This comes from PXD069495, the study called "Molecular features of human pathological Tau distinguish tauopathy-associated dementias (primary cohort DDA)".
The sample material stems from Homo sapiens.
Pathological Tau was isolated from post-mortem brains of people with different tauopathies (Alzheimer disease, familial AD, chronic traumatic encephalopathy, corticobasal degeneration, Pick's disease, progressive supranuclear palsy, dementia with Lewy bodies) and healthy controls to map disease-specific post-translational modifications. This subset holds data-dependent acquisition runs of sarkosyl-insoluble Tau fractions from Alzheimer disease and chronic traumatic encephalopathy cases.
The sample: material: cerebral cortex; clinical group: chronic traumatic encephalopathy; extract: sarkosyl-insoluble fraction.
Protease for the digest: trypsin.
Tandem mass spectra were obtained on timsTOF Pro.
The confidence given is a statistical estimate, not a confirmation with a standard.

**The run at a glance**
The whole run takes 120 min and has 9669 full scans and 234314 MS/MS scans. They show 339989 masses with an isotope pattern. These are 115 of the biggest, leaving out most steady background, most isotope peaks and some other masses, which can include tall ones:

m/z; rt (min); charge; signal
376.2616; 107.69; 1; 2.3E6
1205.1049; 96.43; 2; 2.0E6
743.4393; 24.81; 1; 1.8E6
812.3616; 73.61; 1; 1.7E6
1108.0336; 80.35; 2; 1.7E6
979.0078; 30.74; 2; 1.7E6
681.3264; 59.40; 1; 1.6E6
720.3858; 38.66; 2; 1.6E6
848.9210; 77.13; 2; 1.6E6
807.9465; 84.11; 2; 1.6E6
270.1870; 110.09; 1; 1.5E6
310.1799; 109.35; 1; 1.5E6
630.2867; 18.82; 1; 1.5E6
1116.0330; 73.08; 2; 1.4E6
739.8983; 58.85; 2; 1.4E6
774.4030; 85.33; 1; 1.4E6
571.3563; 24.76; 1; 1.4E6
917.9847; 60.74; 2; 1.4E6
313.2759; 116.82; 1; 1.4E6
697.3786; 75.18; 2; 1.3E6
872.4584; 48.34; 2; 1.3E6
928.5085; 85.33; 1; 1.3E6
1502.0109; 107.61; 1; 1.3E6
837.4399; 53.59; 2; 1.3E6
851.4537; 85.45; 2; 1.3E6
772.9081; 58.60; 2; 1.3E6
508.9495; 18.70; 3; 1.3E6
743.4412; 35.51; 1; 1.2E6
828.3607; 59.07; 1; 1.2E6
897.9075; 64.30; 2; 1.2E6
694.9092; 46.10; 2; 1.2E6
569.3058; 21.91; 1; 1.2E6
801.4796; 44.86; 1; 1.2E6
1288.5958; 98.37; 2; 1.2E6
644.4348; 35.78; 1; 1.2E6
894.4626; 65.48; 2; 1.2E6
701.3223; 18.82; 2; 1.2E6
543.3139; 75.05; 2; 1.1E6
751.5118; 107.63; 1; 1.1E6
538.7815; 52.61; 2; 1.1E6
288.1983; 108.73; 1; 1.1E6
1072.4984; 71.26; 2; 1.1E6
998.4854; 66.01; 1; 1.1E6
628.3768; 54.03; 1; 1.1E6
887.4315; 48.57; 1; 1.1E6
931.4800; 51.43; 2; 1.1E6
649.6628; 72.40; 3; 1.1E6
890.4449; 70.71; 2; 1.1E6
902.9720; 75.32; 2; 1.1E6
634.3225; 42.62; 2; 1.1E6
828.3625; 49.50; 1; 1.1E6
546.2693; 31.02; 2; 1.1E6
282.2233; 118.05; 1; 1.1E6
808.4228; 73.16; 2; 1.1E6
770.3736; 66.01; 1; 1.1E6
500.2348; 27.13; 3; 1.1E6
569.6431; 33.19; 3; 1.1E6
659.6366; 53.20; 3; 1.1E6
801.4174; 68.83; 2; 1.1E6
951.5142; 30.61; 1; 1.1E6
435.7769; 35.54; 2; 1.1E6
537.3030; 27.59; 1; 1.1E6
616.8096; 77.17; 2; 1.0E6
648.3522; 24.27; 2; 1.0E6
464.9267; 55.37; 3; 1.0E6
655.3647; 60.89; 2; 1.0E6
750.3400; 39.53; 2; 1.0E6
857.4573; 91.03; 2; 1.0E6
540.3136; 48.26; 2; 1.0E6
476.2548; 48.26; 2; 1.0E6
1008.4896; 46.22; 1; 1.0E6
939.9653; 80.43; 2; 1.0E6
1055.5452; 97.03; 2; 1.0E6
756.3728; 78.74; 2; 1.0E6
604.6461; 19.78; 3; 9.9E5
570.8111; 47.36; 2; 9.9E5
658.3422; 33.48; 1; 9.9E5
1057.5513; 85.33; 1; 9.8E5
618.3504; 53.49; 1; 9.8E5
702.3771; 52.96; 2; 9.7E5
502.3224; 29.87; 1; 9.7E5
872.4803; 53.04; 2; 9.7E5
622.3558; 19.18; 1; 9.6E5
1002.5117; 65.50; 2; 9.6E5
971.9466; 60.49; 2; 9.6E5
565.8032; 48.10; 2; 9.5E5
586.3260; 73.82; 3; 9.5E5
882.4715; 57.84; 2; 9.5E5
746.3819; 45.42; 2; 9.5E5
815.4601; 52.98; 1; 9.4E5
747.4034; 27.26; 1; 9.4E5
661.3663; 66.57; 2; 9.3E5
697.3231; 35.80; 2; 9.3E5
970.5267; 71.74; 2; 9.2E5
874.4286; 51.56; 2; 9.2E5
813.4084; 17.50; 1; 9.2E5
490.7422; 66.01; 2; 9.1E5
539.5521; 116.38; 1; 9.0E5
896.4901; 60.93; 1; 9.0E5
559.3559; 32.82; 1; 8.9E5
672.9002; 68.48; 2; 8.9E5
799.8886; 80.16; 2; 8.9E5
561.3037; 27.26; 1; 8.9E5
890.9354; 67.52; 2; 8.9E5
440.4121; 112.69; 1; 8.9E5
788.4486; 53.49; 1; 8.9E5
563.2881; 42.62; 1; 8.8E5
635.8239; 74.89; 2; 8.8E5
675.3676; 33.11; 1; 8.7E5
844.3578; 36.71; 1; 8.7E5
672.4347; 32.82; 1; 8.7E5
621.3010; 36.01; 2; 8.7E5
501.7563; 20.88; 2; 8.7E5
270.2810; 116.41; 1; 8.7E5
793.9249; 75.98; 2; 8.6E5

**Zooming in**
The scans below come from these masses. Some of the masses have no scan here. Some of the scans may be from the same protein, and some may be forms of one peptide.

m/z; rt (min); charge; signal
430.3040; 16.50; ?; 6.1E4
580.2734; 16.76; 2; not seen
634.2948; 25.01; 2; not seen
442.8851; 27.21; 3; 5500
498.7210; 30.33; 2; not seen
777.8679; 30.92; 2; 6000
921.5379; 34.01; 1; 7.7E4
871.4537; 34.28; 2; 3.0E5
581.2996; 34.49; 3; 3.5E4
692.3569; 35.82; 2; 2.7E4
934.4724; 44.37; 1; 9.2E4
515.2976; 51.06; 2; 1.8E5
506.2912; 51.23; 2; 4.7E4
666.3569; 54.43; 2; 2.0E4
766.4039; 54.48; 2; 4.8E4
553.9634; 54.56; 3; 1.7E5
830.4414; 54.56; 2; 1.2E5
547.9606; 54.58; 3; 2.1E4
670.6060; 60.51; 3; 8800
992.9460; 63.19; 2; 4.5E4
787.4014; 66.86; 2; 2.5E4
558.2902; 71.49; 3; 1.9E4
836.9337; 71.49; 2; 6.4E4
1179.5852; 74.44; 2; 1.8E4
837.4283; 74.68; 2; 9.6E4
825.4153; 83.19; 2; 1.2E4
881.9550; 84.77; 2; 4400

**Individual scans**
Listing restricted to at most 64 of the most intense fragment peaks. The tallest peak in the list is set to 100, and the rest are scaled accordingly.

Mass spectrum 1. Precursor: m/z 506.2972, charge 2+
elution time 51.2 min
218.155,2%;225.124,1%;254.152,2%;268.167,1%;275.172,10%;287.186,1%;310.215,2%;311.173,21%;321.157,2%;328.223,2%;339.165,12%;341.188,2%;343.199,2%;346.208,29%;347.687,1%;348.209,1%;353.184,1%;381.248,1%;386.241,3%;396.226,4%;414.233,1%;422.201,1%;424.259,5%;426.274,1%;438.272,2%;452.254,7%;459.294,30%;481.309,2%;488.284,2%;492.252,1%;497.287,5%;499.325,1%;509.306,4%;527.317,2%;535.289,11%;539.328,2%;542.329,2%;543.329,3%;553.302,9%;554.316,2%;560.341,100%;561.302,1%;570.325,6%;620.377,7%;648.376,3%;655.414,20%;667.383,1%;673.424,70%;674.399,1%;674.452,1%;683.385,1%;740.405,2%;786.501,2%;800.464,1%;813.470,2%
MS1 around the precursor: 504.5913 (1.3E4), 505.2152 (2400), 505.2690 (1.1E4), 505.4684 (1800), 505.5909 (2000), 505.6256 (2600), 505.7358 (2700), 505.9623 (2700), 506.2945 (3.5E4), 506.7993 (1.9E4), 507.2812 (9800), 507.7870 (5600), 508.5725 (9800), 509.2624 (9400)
Sequence: (-18.01)-EGGLLTLAGAK
Assignment confidence: medium, 75%
Source protein: Dihydropteridine reductase (QDPR, P09417), if the peptide is right
Marked peaks: y3 = 275.172; int LLT-H2O = 310.215; a4 = 311.173; b4-H2O = 321.157; int LLT = 328.223; b4 = 339.165; int TLAG = 343.199; y4 = 346.208; a5 = 424.259; b5 = 452.254; y5 = 459.294; p-H2O 2+ = 497.287; b6-H2O = 535.289; y6-H2O = 542.329; b6 = 553.302; y6 = 560.341; b7-H2O = 648.376; y7-H2O = 655.414; y7 = 673.424; y8 = 786.501

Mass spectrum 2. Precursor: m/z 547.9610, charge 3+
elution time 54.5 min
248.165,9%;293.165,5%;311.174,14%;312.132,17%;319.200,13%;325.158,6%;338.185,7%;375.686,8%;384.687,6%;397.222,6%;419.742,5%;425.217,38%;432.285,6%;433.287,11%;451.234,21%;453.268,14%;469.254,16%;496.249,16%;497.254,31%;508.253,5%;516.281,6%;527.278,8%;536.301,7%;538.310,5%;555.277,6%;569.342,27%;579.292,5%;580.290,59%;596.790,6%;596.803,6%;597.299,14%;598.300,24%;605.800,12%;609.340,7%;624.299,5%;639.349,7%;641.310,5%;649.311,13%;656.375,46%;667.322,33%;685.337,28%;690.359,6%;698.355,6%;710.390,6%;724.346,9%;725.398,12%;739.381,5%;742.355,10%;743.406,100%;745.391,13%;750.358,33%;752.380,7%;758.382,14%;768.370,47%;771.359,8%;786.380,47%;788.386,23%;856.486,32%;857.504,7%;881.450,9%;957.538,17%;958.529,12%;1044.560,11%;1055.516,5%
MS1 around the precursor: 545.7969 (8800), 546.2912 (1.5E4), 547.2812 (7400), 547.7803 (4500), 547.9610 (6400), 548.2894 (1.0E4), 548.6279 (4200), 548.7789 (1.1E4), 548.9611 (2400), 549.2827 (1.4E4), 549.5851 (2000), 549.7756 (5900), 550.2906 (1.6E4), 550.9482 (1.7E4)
Sequence: QSIWT(-18.01)STISSHLATK
Assignment confidence: low, 50%
Runners-up: QS(-18.01)IWTSTISSHLATK - very low, 30%; QSIWTS(-18.01)TISSHLATK - very low, 5%
The site of the modification is ambiguous.
Source protein: Dihydropteridine reductase (QDPR, P09417)
Marked peaks under the best match: y2 = 248.165; b3-H2O = 311.174; int SSH = 312.132; y3 = 319.200; int SHL = 338.185; y8-H2O 2+ = 419.742; int ISSH = 425.217; y4 = 432.285; b4-H2O = 497.254; y5 = 569.342; b5-H2O = 580.290; b11-H2O 2+ = 596.790; b5 = 598.300; b11 2+ = 605.800; y6-NH3 = 639.349; y6 = 656.375; b6-H2O = 667.322; b6 = 685.337; y7-H2O = 725.398; b14-H2O 2+ = 739.381; y7 = 743.406; a7 = 758.382; b7-H2O = 768.370; b7 = 786.380; y8 = 856.486; b8-H2O = 881.450; y9 = 957.538; y10 = 1044.560; b10-H2O = 1055.516

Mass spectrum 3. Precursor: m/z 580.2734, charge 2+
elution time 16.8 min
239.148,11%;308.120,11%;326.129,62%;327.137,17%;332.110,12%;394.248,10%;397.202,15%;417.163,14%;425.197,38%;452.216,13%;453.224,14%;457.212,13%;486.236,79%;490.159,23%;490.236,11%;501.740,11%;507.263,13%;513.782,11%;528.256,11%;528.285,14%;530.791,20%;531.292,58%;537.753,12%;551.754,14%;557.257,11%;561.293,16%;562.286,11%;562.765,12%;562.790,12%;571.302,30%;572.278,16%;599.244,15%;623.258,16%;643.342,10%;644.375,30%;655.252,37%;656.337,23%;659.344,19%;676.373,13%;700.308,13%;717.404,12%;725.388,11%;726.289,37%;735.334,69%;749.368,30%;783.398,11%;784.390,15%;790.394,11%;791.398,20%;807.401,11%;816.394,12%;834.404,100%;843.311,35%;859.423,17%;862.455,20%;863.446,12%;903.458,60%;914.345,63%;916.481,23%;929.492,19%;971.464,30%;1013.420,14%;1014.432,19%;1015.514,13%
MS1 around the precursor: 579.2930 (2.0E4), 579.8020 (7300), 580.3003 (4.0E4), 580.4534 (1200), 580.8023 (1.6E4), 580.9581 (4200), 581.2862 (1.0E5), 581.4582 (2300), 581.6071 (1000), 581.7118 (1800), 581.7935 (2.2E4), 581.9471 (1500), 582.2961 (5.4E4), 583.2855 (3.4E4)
Sequence: GMHVC(+71.04)EDAVK
Assignment confidence: high, 99%
Source protein: Numb-like protein (NUMBL, Q9Y6R0)
Marked peaks: b3-H2O = 308.120; b3 = 326.129; a4 = 397.202; b4 = 425.197; y8 2+ = 486.236; int C(+71.04)EDA = 490.159; y9 2+ = 551.754; y5 = 561.293; b5 = 599.244; y6 = 735.334; y7-H2O = 816.394; y7 = 834.404; b7 = 843.311; b8 = 914.345; y8 = 971.464; b9 = 1013.420

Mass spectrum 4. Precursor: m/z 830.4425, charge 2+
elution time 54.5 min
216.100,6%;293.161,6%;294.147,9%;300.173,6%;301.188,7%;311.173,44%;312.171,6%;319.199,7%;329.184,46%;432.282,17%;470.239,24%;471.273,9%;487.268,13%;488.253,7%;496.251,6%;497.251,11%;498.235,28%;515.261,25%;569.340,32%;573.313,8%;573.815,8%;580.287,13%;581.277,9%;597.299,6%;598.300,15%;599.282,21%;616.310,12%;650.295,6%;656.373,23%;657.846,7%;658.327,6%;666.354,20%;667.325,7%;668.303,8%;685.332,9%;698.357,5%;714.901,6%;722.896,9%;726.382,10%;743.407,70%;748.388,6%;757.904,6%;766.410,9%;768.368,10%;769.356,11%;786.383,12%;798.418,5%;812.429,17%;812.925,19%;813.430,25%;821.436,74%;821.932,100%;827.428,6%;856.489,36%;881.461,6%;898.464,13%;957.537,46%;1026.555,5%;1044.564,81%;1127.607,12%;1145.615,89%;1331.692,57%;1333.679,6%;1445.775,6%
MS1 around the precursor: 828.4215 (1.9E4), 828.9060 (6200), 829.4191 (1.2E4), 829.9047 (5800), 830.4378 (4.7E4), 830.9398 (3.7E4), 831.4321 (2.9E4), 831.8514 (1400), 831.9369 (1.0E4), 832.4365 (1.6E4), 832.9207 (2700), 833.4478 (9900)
Sequence: QSIWTSTISSHLATK
Assignment confidence: high, 99%
Source protein: Dihydropteridine reductase (QDPR, P09417)
Marked peaks: b2 = 216.100; int IW = 300.173; a3 = 301.188; b3-H2O = 311.173; y3 = 319.199; b3 = 329.184; y4 = 432.282; a4 = 487.268; int SIWT = 488.253; b4-H2O = 497.251; b4-NH3 = 498.235; b4 = 515.261; y5 = 569.340; y11 2+ = 573.313; y11 2+ iso1 = 573.815; b5-H2O = 598.300; b5-NH3 = 599.282; b5 = 616.310; y6 = 656.373; y12-NH3 2+ = 657.846; y12 2+ = 666.354; b6-H2O = 685.332; b13-NH3 2+ = 698.357; y13 2+ = 722.896; y7-NH3 = 726.382; y7 = 743.407; b14-H2O 2+ = 748.388; y14-NH3 2+ = 757.904; y14 2+ = 766.410; b7-H2O = 786.383; p-H2O 2+ = 821.436; p-NH3 2+ = 821.932; y8 = 856.489; y9 = 957.537; y10-H2O = 1026.555; y10 = 1044.564; y11-H2O = 1127.607; y11 = 1145.615; y12 = 1331.692

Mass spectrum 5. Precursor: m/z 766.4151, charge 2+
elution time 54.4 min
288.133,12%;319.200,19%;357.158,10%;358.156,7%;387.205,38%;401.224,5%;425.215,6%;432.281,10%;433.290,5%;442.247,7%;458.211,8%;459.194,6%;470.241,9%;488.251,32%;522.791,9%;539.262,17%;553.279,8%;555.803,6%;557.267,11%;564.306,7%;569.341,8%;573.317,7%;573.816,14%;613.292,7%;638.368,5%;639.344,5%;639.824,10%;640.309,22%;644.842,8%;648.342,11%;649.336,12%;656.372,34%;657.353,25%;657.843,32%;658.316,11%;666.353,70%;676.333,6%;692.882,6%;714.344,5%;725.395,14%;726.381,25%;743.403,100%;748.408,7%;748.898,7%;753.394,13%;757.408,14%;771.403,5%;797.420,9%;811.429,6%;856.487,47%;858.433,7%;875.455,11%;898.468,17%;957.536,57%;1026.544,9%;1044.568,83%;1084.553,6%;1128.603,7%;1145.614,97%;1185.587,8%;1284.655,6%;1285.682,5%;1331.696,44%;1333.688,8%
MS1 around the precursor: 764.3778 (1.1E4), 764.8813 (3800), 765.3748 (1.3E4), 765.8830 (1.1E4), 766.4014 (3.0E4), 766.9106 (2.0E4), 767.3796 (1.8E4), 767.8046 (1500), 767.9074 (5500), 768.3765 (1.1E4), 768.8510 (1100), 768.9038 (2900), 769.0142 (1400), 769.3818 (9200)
Relative to scan 4, this peptide measures about 128.05 Da lighter. The peaks in common include scan 4's y7, y8, y9, y10, y11, y11 2+, y12 and y12 2+. Shifted by that mass: that scan's b4 to 387.205 (b3 here), b5 to 488.251 (b4 here).
Sequence: SIWTSTISSHLATK
Assignment confidence: high, 99%
Source protein: Dihydropteridine reductase (QDPR, P09417)
Marked peaks: int WT = 288.133; y3 = 319.200; b3 = 387.205; int ISSH = 425.215; y4 = 432.281; b4-H2O = 470.241; b4 = 488.251; y10 2+ = 522.791; b5-H2O = 557.267; y11-H2O 2+ = 564.306; y5 = 569.341; y11 2+ = 573.317; y6-H2O = 638.368; y6-NH3 = 639.344; y6 = 656.372; y12-H2O 2+ = 657.353; y12-NH3 2+ = 657.843; b6-H2O = 658.316; y12 2+ = 666.353; b6 = 676.333; y7-H2O = 725.395; y7-NH3 = 726.381; y7 = 743.403; p-H2O 2+ = 757.408; b7-H2O = 771.403; y8 = 856.487; b8-H2O = 858.433; y9 = 957.536; y10-H2O = 1026.544; y10 = 1044.568; y11-NH3 = 1128.603; y11 = 1145.614; b12 = 1284.655; y12 = 1331.696

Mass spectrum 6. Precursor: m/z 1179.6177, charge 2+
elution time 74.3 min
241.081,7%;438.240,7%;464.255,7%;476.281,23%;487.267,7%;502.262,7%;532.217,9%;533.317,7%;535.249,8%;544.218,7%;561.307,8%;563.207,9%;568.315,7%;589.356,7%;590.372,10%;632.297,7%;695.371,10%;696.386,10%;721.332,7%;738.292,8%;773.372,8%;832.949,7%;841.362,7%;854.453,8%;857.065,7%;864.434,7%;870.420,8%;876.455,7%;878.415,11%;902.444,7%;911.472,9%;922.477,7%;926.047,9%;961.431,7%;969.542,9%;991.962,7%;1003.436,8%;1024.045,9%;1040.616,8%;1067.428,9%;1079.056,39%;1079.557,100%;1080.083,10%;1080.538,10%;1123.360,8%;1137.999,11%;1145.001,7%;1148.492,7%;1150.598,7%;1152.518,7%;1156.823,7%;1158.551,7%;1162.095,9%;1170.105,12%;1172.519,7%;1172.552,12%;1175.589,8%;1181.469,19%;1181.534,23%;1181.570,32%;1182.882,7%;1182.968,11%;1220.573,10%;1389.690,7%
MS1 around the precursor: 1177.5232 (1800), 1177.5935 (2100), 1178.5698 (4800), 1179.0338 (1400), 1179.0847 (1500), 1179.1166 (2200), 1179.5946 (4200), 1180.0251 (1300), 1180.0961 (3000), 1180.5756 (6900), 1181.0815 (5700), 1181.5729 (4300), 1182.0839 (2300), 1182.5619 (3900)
Sequence: SLPPAATGPGADGQPAPPWITVTR with an M+1 precursor
Assignment confidence: medium, 75%
Source protein: CRACD-like protein (CRACDL, Q6NV74), if the peptide is right
Marked peaks: y4 = 476.281; y5 = 589.356; b8 = 695.371; y18-NH3 2+ = 902.444; y8 = 969.542; y22 2+ = 1079.056; y22 2+ iso1 = 1079.557; p-H2O 2+ = 1170.105; b14 = 1220.573

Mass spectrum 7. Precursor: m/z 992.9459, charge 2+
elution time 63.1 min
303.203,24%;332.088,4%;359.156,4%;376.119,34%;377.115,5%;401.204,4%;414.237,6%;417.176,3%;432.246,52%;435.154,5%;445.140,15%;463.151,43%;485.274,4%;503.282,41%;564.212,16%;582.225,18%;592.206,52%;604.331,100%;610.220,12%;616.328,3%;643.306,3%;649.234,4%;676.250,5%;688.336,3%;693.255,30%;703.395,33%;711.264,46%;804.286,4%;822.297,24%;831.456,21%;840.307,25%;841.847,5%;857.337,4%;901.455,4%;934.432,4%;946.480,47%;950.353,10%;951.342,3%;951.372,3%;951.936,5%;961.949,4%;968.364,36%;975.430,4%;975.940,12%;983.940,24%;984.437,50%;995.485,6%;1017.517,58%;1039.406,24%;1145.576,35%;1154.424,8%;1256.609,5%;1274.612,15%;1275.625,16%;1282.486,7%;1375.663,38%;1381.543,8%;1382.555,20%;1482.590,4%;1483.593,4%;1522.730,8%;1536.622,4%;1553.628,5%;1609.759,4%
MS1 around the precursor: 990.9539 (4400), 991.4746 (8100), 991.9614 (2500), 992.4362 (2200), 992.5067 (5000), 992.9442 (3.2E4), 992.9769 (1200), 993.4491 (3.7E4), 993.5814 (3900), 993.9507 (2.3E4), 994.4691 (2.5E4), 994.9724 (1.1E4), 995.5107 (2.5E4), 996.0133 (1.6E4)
Sequence: (+27.99)-MTDSFTEQADQVTAEVGK
Assignment confidence: fairly high, 85%
Source protein: Dihydropteridine reductase (QDPR, P09417)
Marked peaks: y3 = 303.203; int TEQ = 359.156; b3 = 376.119; int VTAE = 401.204; y4-H2O = 414.237; y4 = 432.246; a4 = 435.154; b4-H2O = 445.140; b4 = 463.151; y5-H2O = 485.274; y5 = 503.282; a5 = 582.225; b5-H2O = 592.206; y6 = 604.331; b5 = 610.220; y13 2+ = 688.336; b6-H2O = 693.255; y7 = 703.395; b6 = 711.264; b7-H2O = 822.297; y8 = 831.456; b7 = 840.307; y9 = 946.480; b8-H2O = 950.353; b8-NH3 = 951.342; b8 = 968.364; p-H2O 2+ = 983.940; p-NH3 2+ = 984.437; y10 = 1017.517; b9 = 1039.406; y11 = 1145.576; b10 = 1154.424; y12-H2O = 1256.609; y12 = 1274.612; y12 iso1 = 1275.625; b11 = 1282.486; y13 = 1375.663; b12 = 1381.543; b13 = 1482.590; b13 iso1 = 1483.593; y14 = 1522.730; b14-NH3 = 1536.622; b14 = 1553.628; y15 = 1609.759

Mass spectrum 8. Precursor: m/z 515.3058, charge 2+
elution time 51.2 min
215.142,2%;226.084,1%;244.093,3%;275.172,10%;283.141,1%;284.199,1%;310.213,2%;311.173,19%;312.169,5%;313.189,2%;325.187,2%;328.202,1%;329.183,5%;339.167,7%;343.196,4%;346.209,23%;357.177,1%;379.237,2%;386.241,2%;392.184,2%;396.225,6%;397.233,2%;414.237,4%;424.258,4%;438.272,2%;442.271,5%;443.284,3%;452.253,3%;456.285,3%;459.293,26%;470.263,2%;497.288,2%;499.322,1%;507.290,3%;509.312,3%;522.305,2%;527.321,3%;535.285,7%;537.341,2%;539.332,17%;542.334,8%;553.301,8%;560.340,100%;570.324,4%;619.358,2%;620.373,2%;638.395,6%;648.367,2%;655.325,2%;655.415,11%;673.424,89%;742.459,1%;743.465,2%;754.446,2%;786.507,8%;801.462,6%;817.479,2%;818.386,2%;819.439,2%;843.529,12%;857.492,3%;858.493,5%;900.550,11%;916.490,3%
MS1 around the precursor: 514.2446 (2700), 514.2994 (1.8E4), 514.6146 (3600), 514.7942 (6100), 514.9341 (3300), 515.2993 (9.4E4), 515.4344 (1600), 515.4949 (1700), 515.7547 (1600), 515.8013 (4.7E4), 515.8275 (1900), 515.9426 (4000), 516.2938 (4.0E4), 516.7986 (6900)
Sequence: EGGLLTLAGAK
Assignment confidence: high, 99%
Source protein: Dihydropteridine reductase (QDPR, P09417)
Marked peaks: b3-H2O = 226.084; b3 = 244.093; y3 = 275.172; int GLL = 284.199; int LAGA = 313.189; y4-NH3 = 329.183; b4-H2O = 339.167; int TLAG = 343.196; y4 = 346.209; b4 = 357.177; y5-NH3 = 442.271; b5-H2O = 452.253; y5 = 459.293; b5 = 470.263; y6-H2O = 542.334; b6-H2O = 553.301; y6 = 560.340; y7-H2O = 655.415; y7 = 673.424; y8 = 786.507; y9 = 843.529; y10 = 900.550

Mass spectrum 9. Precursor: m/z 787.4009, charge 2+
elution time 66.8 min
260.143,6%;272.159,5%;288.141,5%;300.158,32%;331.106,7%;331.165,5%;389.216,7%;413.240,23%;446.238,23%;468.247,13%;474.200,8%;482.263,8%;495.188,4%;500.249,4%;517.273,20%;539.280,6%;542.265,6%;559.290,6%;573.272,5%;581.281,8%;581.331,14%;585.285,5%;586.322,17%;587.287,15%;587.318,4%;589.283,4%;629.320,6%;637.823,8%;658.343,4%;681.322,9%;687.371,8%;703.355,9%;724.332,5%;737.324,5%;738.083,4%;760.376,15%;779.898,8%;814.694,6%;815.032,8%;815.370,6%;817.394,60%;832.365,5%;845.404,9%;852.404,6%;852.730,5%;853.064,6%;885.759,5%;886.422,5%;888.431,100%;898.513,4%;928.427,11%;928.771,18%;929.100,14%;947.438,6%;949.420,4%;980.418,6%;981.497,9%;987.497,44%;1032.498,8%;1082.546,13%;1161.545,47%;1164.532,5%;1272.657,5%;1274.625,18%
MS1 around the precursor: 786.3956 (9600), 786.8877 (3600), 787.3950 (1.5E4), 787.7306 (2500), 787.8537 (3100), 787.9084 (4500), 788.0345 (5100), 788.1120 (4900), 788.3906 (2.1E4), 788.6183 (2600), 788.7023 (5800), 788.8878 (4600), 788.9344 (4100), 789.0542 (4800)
Sequence: DAILC(+71.04)VAGGWAGGNAK
Assignment confidence: high, 99%
Source protein: Dihydropteridine reductase (QDPR, P09417)
Marked peaks: a3 = 272.159; b3 = 300.158; y4 = 389.216; b4 = 413.240; y5 = 446.238; y6-NH3 = 500.249; y6 = 517.273; a5 = 559.290; y12 2+ = 581.281; b5 = 587.287; y13 2+ = 637.823; y7 = 703.355; y8 = 760.376; y9 = 817.394; y10 = 888.431; y11 = 987.497; y12 = 1161.545; y13 = 1274.625

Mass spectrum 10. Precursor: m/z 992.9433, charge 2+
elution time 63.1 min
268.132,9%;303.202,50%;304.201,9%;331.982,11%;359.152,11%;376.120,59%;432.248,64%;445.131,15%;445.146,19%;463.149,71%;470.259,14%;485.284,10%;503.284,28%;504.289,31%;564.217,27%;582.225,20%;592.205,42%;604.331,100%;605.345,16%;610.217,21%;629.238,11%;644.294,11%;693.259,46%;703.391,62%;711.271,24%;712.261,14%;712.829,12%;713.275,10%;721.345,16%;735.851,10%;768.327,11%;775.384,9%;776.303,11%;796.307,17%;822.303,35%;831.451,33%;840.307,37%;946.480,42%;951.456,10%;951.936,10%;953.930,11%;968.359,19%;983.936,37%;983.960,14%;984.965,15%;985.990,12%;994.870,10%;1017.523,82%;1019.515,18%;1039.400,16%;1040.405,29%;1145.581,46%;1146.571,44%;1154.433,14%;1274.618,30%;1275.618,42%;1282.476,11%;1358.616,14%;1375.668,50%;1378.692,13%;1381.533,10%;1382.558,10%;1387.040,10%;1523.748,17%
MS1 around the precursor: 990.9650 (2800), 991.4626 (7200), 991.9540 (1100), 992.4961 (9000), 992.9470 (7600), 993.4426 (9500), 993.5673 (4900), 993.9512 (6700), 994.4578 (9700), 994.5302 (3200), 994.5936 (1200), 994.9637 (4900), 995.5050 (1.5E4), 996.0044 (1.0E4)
Same precursor as scan 7 and at about the same time. Recurring here: that scan's y6, y7, y8, y9, y10, y11, y12 and y13.
Sequence: (+27.99)-MTDSFTEQADQVTAEVGK
Assignment confidence: fairly high, 85%
Source protein: Dihydropteridine reductase (QDPR, P09417)
Marked peaks: y3 = 303.202; b3 = 376.120; y4 = 432.248; b4-H2O = 445.146; b4 = 463.149; y5 = 503.284; a5 = 582.225; b5-H2O = 592.205; y6 = 604.331; b5 = 610.217; b6-H2O = 693.259; y7 = 703.391; b6 = 711.271; b7-H2O = 822.303; y8 = 831.451; b7 = 840.307; y9 = 946.480; b8 = 968.359; p-H2O 2+ = 983.936; y10 = 1017.523; b9 = 1039.400; y11 = 1145.581; b10 = 1154.433; y12 = 1274.618; y12 iso1 = 1275.618; b11 = 1282.476; y13 = 1375.668; b12 = 1381.533

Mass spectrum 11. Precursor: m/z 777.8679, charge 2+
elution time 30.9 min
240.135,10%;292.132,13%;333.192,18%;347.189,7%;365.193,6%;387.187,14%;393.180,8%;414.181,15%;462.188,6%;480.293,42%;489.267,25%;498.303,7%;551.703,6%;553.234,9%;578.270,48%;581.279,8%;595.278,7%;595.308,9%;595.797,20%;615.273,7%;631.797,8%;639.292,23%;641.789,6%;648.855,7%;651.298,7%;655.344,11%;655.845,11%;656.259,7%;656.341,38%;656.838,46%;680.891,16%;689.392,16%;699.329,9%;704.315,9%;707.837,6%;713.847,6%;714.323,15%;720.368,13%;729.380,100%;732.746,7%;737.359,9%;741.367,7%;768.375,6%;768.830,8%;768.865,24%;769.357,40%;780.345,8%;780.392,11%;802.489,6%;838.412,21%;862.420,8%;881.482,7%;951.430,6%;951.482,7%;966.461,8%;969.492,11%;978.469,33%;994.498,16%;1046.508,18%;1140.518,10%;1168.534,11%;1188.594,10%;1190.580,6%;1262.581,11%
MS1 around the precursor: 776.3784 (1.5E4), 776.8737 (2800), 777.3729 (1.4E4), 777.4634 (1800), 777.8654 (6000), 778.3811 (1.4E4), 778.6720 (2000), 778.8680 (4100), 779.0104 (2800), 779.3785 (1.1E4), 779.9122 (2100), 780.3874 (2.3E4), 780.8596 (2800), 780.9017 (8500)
Sequence: EKEC(+71.04)GVTAAFDASR
Assignment confidence: fairly high, 90%
Source protein: Numb-like protein (NUMBL, Q9Y6R0)
Marked peaks: b2-H2O = 240.135; y3 = 333.192; b3 = 387.187; y5 = 595.278; y7 = 737.359; p-H2O 2+ = 768.865; p-NH3 2+ = 769.357; y8 = 838.412; y10 = 994.498; y11 = 1168.534

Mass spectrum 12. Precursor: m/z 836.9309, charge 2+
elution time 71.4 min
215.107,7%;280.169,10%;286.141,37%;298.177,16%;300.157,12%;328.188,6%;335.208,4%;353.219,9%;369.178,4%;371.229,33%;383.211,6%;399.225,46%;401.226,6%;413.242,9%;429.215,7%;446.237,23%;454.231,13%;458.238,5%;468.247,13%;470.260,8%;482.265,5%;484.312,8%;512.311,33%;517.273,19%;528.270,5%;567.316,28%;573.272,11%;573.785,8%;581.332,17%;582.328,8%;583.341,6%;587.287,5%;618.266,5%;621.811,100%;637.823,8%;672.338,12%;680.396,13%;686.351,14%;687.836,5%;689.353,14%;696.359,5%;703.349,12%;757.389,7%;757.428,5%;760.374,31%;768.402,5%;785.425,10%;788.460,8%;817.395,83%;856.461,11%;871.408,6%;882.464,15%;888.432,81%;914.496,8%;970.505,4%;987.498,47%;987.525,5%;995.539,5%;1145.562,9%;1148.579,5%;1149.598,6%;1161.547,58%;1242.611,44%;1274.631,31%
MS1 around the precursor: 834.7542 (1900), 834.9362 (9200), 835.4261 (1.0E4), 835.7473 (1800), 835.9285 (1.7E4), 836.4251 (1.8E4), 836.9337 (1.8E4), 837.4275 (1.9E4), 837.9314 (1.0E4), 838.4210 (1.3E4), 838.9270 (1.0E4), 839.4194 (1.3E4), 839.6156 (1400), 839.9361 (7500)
Compared with scan 9, this peptide measures about 99.06 Da heavier. Recurring here: scan 9's y7, y8, y9, y10, y11, y12, y13 and y13 2+. Moved by the same mass: that scan's b3 to 399.225 (b4 here), b4 to 512.311 (b5 here), b5 to 686.351 (b6 here).
Sequence: VDAILC(+71.04)VAGGWAGGNAK
Assignment confidence: high, 99%
Source protein: Dihydropteridine reductase (QDPR, P09417)
Marked peaks: b2 = 215.107; b3 = 286.141; int DAI = 300.157; a4 = 371.229; b4 = 399.225; int DAIL = 413.242; y5-NH3 = 429.215; y5 = 446.237; a5 = 484.312; b5 = 512.311; y6 = 517.273; y13 2+ = 637.823; b6 = 686.351; y7 = 703.349; a7 = 757.428; y8 = 760.374; b7 = 785.425; y9 = 817.395; b8 = 856.461; y10-NH3 = 871.408; y10 = 888.432; b10 = 970.505; y11 = 987.498; y12 = 1161.547; y13 = 1274.631

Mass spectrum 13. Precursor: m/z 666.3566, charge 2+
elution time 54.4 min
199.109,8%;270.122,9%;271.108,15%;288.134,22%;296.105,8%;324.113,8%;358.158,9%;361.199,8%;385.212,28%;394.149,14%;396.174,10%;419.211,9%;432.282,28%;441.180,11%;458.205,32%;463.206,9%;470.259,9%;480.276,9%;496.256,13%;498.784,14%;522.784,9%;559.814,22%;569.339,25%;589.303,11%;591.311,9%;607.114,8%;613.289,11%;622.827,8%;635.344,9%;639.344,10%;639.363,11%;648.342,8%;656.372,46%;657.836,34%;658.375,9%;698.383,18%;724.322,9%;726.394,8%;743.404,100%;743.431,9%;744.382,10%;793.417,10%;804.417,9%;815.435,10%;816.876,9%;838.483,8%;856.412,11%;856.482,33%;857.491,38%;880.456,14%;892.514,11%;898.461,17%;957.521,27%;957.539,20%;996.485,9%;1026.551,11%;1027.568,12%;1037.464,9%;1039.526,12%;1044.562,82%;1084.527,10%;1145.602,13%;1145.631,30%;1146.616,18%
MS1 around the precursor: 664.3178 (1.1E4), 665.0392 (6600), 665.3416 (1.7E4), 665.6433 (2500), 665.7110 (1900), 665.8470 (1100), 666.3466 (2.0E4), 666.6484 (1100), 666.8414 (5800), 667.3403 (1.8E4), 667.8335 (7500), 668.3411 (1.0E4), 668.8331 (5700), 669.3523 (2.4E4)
Against scan 5, the neutral mass is about 200.12 Da lighter. Recurring here: scan 5's y5, y6, y7, y8, y9, y10, y10 2+ and y11. Moved by the same mass: that scan's b4 to 288.134 (b2 here), b12 to 1084.527 (b10 here).
Sequence: WTSTISSHLATK
Assignment confidence: high, 99%
Source protein: Dihydropteridine reductase (QDPR, P09417)
Marked peaks: b2-H2O = 270.122; b2 = 288.134; y4 = 432.282; b4-H2O = 458.205; y9-H2O 2+ = 470.259; y10 2+ = 522.784; y5 = 569.339; b5 = 589.303; y6-NH3 = 639.344; y6 = 656.372; p-NH3 2+ = 657.836; y7 = 743.404; y8-H2O = 838.483; y8 = 856.482; y9 = 957.539; y10-H2O = 1026.551; y10 = 1044.562; b10 = 1084.527; y11 = 1145.602

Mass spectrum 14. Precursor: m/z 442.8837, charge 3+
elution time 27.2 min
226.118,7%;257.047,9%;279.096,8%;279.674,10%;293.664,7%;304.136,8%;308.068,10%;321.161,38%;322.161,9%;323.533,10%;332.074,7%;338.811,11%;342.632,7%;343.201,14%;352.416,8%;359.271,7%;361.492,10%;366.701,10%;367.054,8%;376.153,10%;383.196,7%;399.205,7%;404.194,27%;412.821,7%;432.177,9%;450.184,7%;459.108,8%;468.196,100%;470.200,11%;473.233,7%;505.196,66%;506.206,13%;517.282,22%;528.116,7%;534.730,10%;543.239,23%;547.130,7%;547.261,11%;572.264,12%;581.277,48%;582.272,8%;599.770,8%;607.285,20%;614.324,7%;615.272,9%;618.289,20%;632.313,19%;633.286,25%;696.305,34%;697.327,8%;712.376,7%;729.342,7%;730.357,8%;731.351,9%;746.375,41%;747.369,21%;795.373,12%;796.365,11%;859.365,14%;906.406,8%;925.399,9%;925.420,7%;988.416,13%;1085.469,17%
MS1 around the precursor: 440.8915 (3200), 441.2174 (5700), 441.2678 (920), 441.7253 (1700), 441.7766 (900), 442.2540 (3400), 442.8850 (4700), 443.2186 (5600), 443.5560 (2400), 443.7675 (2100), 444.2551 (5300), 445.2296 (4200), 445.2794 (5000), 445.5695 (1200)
Sequence: LKPEYDIM(+15.99)C(+71.04)K
Assignment confidence: high, 99%
Source protein: Obg-like ATPase 1 (OLA1, Q9NTK5)
Marked peaks: y2-NH3 = 304.136; y2 = 321.161; int DIM(+15.99) = 376.153; y3-H2O = 450.184; y3 = 468.196; int PEYD = 505.196; y4-CH4SO = 517.282; y8-NH3 2+ = 534.730; y8 2+ = 543.239; y4 = 581.277; y9 2+ = 607.285; b5-NH3 = 614.324; y5-CH4SO = 632.313; y5 = 696.305; b6-NH3 = 729.342; b6 = 746.375; y6-CH4SO = 795.373; y6 = 859.365; y7 = 988.416; y8 = 1085.469

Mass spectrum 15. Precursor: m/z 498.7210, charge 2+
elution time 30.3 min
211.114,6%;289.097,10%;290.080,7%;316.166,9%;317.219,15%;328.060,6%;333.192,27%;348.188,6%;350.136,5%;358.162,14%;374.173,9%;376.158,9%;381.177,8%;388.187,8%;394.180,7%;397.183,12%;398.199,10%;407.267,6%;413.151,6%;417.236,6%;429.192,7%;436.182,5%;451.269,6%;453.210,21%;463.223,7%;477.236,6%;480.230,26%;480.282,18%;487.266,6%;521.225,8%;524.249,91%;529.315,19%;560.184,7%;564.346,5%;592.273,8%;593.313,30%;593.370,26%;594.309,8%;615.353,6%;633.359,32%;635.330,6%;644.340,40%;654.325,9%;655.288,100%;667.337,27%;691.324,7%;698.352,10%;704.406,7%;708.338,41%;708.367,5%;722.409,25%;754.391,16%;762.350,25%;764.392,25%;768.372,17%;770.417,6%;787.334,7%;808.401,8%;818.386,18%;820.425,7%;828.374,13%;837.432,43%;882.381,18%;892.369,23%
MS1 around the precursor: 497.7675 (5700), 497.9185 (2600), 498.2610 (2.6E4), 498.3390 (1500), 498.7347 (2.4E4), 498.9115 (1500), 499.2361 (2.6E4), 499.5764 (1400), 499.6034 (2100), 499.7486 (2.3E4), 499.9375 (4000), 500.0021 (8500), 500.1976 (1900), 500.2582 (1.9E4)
Sequence: NC(+71.04)DLM(+15.99)WK
Assignment confidence: high, 99%
Source protein: Dihydropteridine reductase (QDPR, P09417)
Marked peaks: b2 = 289.097; y2-NH3 = 316.166; y2 = 333.192; y3 = 480.230; y4-CH4SO = 529.315; y4 = 593.313; y5-CH4SO = 644.340; y5 = 708.338; y6-CH4SO = 818.386; y6 = 882.381

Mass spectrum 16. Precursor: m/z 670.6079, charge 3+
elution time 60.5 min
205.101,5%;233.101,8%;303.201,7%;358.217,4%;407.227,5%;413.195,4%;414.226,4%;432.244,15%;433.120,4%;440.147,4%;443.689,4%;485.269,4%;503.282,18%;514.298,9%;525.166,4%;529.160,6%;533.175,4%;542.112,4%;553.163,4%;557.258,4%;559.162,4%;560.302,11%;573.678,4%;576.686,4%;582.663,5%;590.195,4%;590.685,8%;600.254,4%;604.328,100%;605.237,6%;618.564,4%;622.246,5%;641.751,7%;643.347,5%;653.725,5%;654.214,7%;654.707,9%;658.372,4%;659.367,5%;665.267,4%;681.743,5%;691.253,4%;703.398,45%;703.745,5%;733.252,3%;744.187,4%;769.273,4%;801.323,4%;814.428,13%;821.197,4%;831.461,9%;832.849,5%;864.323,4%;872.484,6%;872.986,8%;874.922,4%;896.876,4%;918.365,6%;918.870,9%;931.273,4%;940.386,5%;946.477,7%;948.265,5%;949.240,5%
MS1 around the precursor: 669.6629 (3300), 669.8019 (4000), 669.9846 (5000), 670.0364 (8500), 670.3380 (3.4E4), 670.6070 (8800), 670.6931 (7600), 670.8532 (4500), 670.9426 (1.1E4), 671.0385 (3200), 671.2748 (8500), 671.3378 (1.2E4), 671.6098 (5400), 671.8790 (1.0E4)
Sequence: MTDSFTEQADQVTAEVGK plus an iron(III) ion in place of three protons (+52.911 Da), site not determined
Assignment confidence: low, 40%
Source protein: Dihydropteridine reductase (QDPR, P09417), if the peptide is right
Marked peaks: a2 = 205.101; y3 = 303.201; y8-H2O 2+ = 407.227; y4 = 432.244; y5-H2O = 485.269; y5 = 503.282; y6 = 604.328; y7 = 703.398; y8-NH3 = 814.428; y8 = 831.461; y9 = 946.477

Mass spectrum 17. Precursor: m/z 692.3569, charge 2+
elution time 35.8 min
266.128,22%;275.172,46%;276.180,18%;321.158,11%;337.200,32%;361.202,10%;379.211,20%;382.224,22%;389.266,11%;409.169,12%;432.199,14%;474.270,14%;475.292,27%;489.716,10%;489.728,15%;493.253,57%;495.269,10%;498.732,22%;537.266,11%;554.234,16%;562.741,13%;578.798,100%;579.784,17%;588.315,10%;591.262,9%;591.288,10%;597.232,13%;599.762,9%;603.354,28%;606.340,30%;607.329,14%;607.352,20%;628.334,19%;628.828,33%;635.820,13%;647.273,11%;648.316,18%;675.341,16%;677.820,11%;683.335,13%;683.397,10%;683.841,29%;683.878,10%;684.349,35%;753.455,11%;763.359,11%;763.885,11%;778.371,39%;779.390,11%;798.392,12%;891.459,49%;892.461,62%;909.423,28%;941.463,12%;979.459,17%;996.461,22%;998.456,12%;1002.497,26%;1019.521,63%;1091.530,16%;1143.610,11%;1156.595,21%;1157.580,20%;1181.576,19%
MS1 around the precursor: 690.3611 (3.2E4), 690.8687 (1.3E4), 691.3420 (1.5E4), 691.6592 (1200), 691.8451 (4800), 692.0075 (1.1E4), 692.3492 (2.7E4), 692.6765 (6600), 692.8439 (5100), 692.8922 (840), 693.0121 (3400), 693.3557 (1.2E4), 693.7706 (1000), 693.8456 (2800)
Sequence: GAVHQLC(+71.04)Q(+0.98)SLAGK
Assignment confidence: high, 99%
Source protein: Dihydropteridine reductase (QDPR, P09417)
Marked peaks: int HQ = 266.128; y3 = 275.172; int HQL = 379.211; y5 = 475.292; b9-H2O 2+ = 489.728; b5 = 493.253; b9 2+ = 498.732; y10 2+ = 578.798; b6-H2O = 588.315; b6 = 606.340; y11 2+ = 628.334; p-NH3 2+ = 683.841; p-NH3 2+ iso1 = 684.349; b7-NH3 = 763.359; y7 = 778.371; y8 = 891.459; b8 = 909.423; b9 = 996.461; y9-NH3 = 1002.497; y9 = 1019.521; b10-H2O = 1091.530; y10 = 1156.595

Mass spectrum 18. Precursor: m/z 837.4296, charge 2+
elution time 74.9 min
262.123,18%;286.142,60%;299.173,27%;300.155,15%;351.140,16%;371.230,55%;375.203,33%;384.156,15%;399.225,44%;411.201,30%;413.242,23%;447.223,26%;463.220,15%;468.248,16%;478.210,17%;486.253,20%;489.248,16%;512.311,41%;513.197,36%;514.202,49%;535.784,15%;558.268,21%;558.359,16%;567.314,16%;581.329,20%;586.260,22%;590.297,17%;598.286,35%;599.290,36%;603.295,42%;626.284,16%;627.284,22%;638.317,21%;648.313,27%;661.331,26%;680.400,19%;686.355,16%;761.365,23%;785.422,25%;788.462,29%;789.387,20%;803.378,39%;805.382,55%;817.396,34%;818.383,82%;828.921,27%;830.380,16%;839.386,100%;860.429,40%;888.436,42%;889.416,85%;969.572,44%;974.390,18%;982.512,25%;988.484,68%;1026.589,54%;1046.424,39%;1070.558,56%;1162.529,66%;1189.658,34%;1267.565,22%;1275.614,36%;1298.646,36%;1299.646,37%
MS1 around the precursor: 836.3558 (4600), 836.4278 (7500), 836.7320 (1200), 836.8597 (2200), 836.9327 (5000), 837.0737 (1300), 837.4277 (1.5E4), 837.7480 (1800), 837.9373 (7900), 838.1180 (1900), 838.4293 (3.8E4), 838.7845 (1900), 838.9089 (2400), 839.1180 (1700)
Relative to scan 12, the neutral mass is about 1.00 Da heavier. Shared peaks include scan 12's b3, b4, b5, b6 and b7. Moved by the same mass: scan 12's y8 to 761.365, y9 to 818.383, y10 to 889.416, y11 to 988.484, y12 to 1162.529.
Sequence: VDAILC(+71.04)VAGGWAGGN(+0.98)AK
Assignment confidence: fairly high, 90%
Source protein: Dihydropteridine reductase (QDPR, P09417)
Marked peaks: b3 = 286.142; int DAI = 300.155; a4 = 371.230; b4 = 399.225; int DAIL = 413.242; y5 = 447.223; b5 = 512.311; y13 2+ = 638.317; b6 = 686.355; y8 = 761.365; b7 = 785.422; y9 = 818.383; p-NH3 2+ = 828.921; y10 = 889.416; y11 = 988.484; y12 = 1162.529; y13 = 1275.614

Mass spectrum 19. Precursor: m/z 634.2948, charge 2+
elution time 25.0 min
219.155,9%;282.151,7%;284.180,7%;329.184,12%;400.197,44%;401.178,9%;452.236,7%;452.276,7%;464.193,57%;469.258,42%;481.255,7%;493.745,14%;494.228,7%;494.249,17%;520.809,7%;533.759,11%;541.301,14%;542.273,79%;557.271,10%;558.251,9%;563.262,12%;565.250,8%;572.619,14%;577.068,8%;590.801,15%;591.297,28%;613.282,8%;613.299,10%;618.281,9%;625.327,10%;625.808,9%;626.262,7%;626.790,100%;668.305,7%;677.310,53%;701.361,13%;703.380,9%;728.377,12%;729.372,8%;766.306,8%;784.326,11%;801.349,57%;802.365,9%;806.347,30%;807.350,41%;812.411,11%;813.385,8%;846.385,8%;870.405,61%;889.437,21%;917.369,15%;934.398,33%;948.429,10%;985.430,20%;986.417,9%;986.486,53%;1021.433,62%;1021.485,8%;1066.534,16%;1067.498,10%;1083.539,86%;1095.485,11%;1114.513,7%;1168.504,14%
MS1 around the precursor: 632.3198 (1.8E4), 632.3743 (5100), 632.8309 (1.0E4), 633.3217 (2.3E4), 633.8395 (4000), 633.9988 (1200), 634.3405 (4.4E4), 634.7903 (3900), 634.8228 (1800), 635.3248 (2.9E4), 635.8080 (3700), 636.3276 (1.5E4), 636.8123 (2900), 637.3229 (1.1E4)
Sequence: VFSQENVC(+71.04)DR
Assignment confidence: high, 99%
Source protein: CRACD-like protein (CRACDL, Q6NV74)
Marked peaks: y3 = 464.193; y4 = 563.262; y5 = 677.310; y6 = 806.347; y7 = 934.398; y8 = 1021.433; y9 = 1168.504

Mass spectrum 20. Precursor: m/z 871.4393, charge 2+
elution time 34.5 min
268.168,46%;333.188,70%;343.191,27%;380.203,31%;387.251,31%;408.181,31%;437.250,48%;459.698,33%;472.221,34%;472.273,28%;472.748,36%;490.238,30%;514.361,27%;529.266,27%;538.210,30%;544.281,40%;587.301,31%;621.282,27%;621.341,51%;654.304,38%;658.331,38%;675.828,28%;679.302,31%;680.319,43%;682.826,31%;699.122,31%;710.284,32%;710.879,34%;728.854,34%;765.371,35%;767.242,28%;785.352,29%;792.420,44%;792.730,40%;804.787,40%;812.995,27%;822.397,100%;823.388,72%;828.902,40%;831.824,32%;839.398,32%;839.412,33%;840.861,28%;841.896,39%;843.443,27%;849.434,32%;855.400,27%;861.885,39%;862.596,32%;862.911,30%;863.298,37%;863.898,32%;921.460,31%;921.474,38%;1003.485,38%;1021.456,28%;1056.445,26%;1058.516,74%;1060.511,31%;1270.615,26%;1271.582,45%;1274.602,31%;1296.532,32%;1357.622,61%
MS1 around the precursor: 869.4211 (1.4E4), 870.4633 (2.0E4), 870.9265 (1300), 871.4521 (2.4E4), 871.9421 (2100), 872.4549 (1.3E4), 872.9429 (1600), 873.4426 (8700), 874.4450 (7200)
Sequence: VSVVSPDHVSDSTVSAR
Assignment confidence: fairly high, 90%
Source protein: CRACD-like protein (CRACDL, Q6NV74)
Marked peaks: b3-H2O = 268.168; y3 = 333.188; b5 = 472.273; y14 2+ = 728.854; y8 = 822.397; p-NH3 2+ = 862.911; y9 = 921.460; y10 = 1058.516; y12 = 1270.615; y13 = 1357.622

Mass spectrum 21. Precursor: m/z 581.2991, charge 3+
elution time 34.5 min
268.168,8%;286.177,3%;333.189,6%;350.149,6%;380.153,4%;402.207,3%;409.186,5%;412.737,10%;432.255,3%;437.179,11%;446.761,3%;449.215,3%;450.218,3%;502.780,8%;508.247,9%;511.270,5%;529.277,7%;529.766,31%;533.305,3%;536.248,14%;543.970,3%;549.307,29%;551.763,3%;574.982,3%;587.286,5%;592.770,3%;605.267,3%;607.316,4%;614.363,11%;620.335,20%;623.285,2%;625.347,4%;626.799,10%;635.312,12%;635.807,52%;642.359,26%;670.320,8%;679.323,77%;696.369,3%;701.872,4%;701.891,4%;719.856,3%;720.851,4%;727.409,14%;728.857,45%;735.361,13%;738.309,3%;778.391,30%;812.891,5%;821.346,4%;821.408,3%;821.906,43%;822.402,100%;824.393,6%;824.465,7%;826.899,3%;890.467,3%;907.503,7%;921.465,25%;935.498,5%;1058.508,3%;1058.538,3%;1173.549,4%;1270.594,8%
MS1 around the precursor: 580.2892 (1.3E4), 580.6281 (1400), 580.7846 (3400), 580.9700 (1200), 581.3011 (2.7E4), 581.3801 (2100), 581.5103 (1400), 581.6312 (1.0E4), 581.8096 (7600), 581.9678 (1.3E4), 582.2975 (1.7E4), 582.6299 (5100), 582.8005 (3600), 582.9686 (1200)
Same neutral mass as scan 20, in a different charge state and at about the same time. The peaks in common include that scan's y3, y8, y9, y12 and y14 2+.
Sequence: VSVVSPDHVSDSTVSAR
Assignment confidence: high, 99%
Source protein: CRACD-like protein (CRACDL, Q6NV74)
Marked peaks: b3-H2O = 268.168; b3 = 286.177; y3 = 333.189; int PDH = 350.149; b8-H2O 2+ = 402.207; y4 = 432.255; int SPDH = 437.179; int PDHV = 449.215; y10 2+ = 529.766; y5 = 533.305; int PDHVS = 536.248; y11 2+ = 587.286; y6 = 620.335; y12-H2O 2+ = 626.799; y12 2+ = 635.807; y13-H2O 2+ = 670.320; y13 2+ = 679.323; y14-H2O 2+ = 719.856; y14 2+ = 728.857; y7 = 735.361; y15 2+ = 778.391; b8 = 821.408; y16 2+ = 821.906; y8 = 822.402; y9 = 921.465; y11 = 1173.549; y12 = 1270.594

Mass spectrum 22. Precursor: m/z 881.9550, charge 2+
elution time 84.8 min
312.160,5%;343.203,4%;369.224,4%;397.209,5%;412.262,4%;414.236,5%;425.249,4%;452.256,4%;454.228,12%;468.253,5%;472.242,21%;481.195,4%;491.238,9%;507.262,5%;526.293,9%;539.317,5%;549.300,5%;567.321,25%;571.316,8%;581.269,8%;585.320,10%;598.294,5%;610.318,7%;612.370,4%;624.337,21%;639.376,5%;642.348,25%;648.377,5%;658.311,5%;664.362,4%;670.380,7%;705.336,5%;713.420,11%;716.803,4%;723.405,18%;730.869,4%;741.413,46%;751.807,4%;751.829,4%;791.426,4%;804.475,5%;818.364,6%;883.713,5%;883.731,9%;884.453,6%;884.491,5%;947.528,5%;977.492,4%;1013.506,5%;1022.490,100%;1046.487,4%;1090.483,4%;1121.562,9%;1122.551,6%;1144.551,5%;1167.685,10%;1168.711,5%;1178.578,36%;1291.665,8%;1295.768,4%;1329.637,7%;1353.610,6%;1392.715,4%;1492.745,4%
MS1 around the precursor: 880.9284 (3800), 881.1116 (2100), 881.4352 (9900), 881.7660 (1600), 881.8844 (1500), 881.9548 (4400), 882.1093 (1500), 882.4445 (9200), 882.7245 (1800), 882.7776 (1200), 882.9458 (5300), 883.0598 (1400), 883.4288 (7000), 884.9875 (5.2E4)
Sequence: AAVETLGVPC(+71.04)FLGGMAR
Assignment confidence: fairly high, 90%
Source protein: 2-hydroxyacyl-CoA lyase 2 (ILVBL, A1L0T0)
Marked peaks: b5-H2O = 454.228; b5 = 472.242; y5 = 491.238; b6-H2O = 567.321; b6 = 585.320; b7-H2O = 624.337; b7 = 642.348; a8 = 713.420; b8-H2O = 723.405; b8 = 741.413; y9 = 1022.490; y10 = 1121.562; y11 = 1178.578; y12 = 1291.665; y13 = 1392.715

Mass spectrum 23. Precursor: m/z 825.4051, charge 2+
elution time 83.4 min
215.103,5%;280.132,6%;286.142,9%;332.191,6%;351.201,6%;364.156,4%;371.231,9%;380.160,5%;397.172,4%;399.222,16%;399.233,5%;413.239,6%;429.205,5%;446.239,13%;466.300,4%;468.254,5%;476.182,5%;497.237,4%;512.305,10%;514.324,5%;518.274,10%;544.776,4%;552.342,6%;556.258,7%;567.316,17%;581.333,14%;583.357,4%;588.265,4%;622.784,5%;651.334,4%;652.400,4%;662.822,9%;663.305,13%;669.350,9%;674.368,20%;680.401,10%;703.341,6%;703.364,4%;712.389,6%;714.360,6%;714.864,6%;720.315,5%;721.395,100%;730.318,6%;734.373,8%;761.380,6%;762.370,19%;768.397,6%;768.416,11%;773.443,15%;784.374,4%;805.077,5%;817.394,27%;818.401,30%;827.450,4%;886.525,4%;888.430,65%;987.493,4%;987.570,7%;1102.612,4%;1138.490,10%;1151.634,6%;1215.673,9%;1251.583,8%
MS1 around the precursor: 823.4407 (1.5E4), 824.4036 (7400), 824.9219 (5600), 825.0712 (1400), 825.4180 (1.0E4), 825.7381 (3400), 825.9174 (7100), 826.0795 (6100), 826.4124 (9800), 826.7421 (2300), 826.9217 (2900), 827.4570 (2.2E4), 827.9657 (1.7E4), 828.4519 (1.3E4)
Against scan 12, the neutral mass is about 23.05 Da lighter. Shared peaks include scan 12's b3, b4, b5, y5, y7, y9, y10 and y11. Moved by the same mass: scan 12's b6 to 663.305, b7 to 762.370, y12 to 1138.490, y13 to 1251.583.
Sequence: VDAILC(+47.98)VAGGWAGGNAK
Assignment confidence: fairly high, 90%
Source protein: Dihydropteridine reductase (QDPR, P09417)
Marked peaks: b2 = 215.103; b3 = 286.142; y3 = 332.191; a4 = 371.231; b4 = 399.222; int DAIL = 413.239; y5-NH3 = 429.205; y5 = 446.239; b5 = 512.305; b6 = 663.305; y7 = 703.341; a7 = 734.373; b7 = 762.370; y9 = 817.394; y10 = 888.430; y11 = 987.493; y12 = 1138.490; y13 = 1251.583

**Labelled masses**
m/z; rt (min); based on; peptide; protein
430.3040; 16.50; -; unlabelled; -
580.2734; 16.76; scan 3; GMHVC(+71.04)EDAVK; NUMBL
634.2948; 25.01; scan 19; VFSQENVC(+71.04)DR; CRACDL
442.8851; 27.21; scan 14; LKPEYDIM(+15.99)C(+71.04)K; OLA1
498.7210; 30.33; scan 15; NC(+71.04)DLM(+15.99)WK; QDPR
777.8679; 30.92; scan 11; EKEC(+71.04)GVTAAFDASR; NUMBL
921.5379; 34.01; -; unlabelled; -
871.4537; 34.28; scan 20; VSVVSPDHVSDSTVSAR; CRACDL
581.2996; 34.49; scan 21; VSVVSPDHVSDSTVSAR; CRACDL
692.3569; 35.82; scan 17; GAVHQLC(+71.04)Q(+0.98)SLAGK; QDPR
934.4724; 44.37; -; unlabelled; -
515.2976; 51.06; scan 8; EGGLLTLAGAK; QDPR
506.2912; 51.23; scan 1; (-18.01)-EGGLLTLAGAK (uncertain); QDPR, if the peptide is right
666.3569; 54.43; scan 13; WTSTISSHLATK; QDPR
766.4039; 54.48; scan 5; SIWTSTISSHLATK; QDPR
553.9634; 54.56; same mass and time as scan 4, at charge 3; QSIWTSTISSHLATK; QDPR
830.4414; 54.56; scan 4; QSIWTSTISSHLATK; QDPR
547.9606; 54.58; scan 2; QSIWT(-18.01)STISSHLATK (site uncertain); QDPR
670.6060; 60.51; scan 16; MTDSFTEQADQVTAEVGK, carrying an iron(III) ion in place of three protons (+52.911 Da) at an undetermined site (only a guess); QDPR, if the peptide is right
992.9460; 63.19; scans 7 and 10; (+27.99)-MTDSFTEQADQVTAEVGK; QDPR
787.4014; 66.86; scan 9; DAILC(+71.04)VAGGWAGGNAK; QDPR
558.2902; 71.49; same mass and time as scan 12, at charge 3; VDAILC(+71.04)VAGGWAGGNAK; QDPR
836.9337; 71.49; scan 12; VDAILC(+71.04)VAGGWAGGNAK; QDPR
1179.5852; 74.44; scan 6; SLPPAATGPGADGQPAPPWITVTR with an M+1 precursor (uncertain); CRACDL, if the peptide is right
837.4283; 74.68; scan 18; VDAILC(+71.04)VAGGWAGGN(+0.98)AK; QDPR
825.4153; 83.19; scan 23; VDAILC(+47.98)VAGGWAGGNAK; QDPR
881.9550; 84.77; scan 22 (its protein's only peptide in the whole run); AAVETLGVPC(+71.04)FLGGMAR; ILVBL (rests on one peptide)

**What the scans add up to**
- Scans 2, 4, 5, 7, 8, 9, 10, 12, 13, 15, 17, 18 and 23: 9 peptides of Dihydropteridine reductase (QDPR, P09417). These scans cover residues 56-73, 80-96, 103-124, 128-138 and 155-167 of its 244 residues. Scans 1 and 16 may belong here too.
- Scans 3 and 11: 2 peptides of Numb-like protein (NUMBL, Q9Y6R0). These scans cover residues 95-104 and 203-216 of its 609 residues.
- Scans 19, 20 and 21: 2 peptides of CRACD-like protein (CRACDL, Q6NV74). These scans cover residues 111-120 and 181-197 of its 962 residues. Scan 6 may belong here too.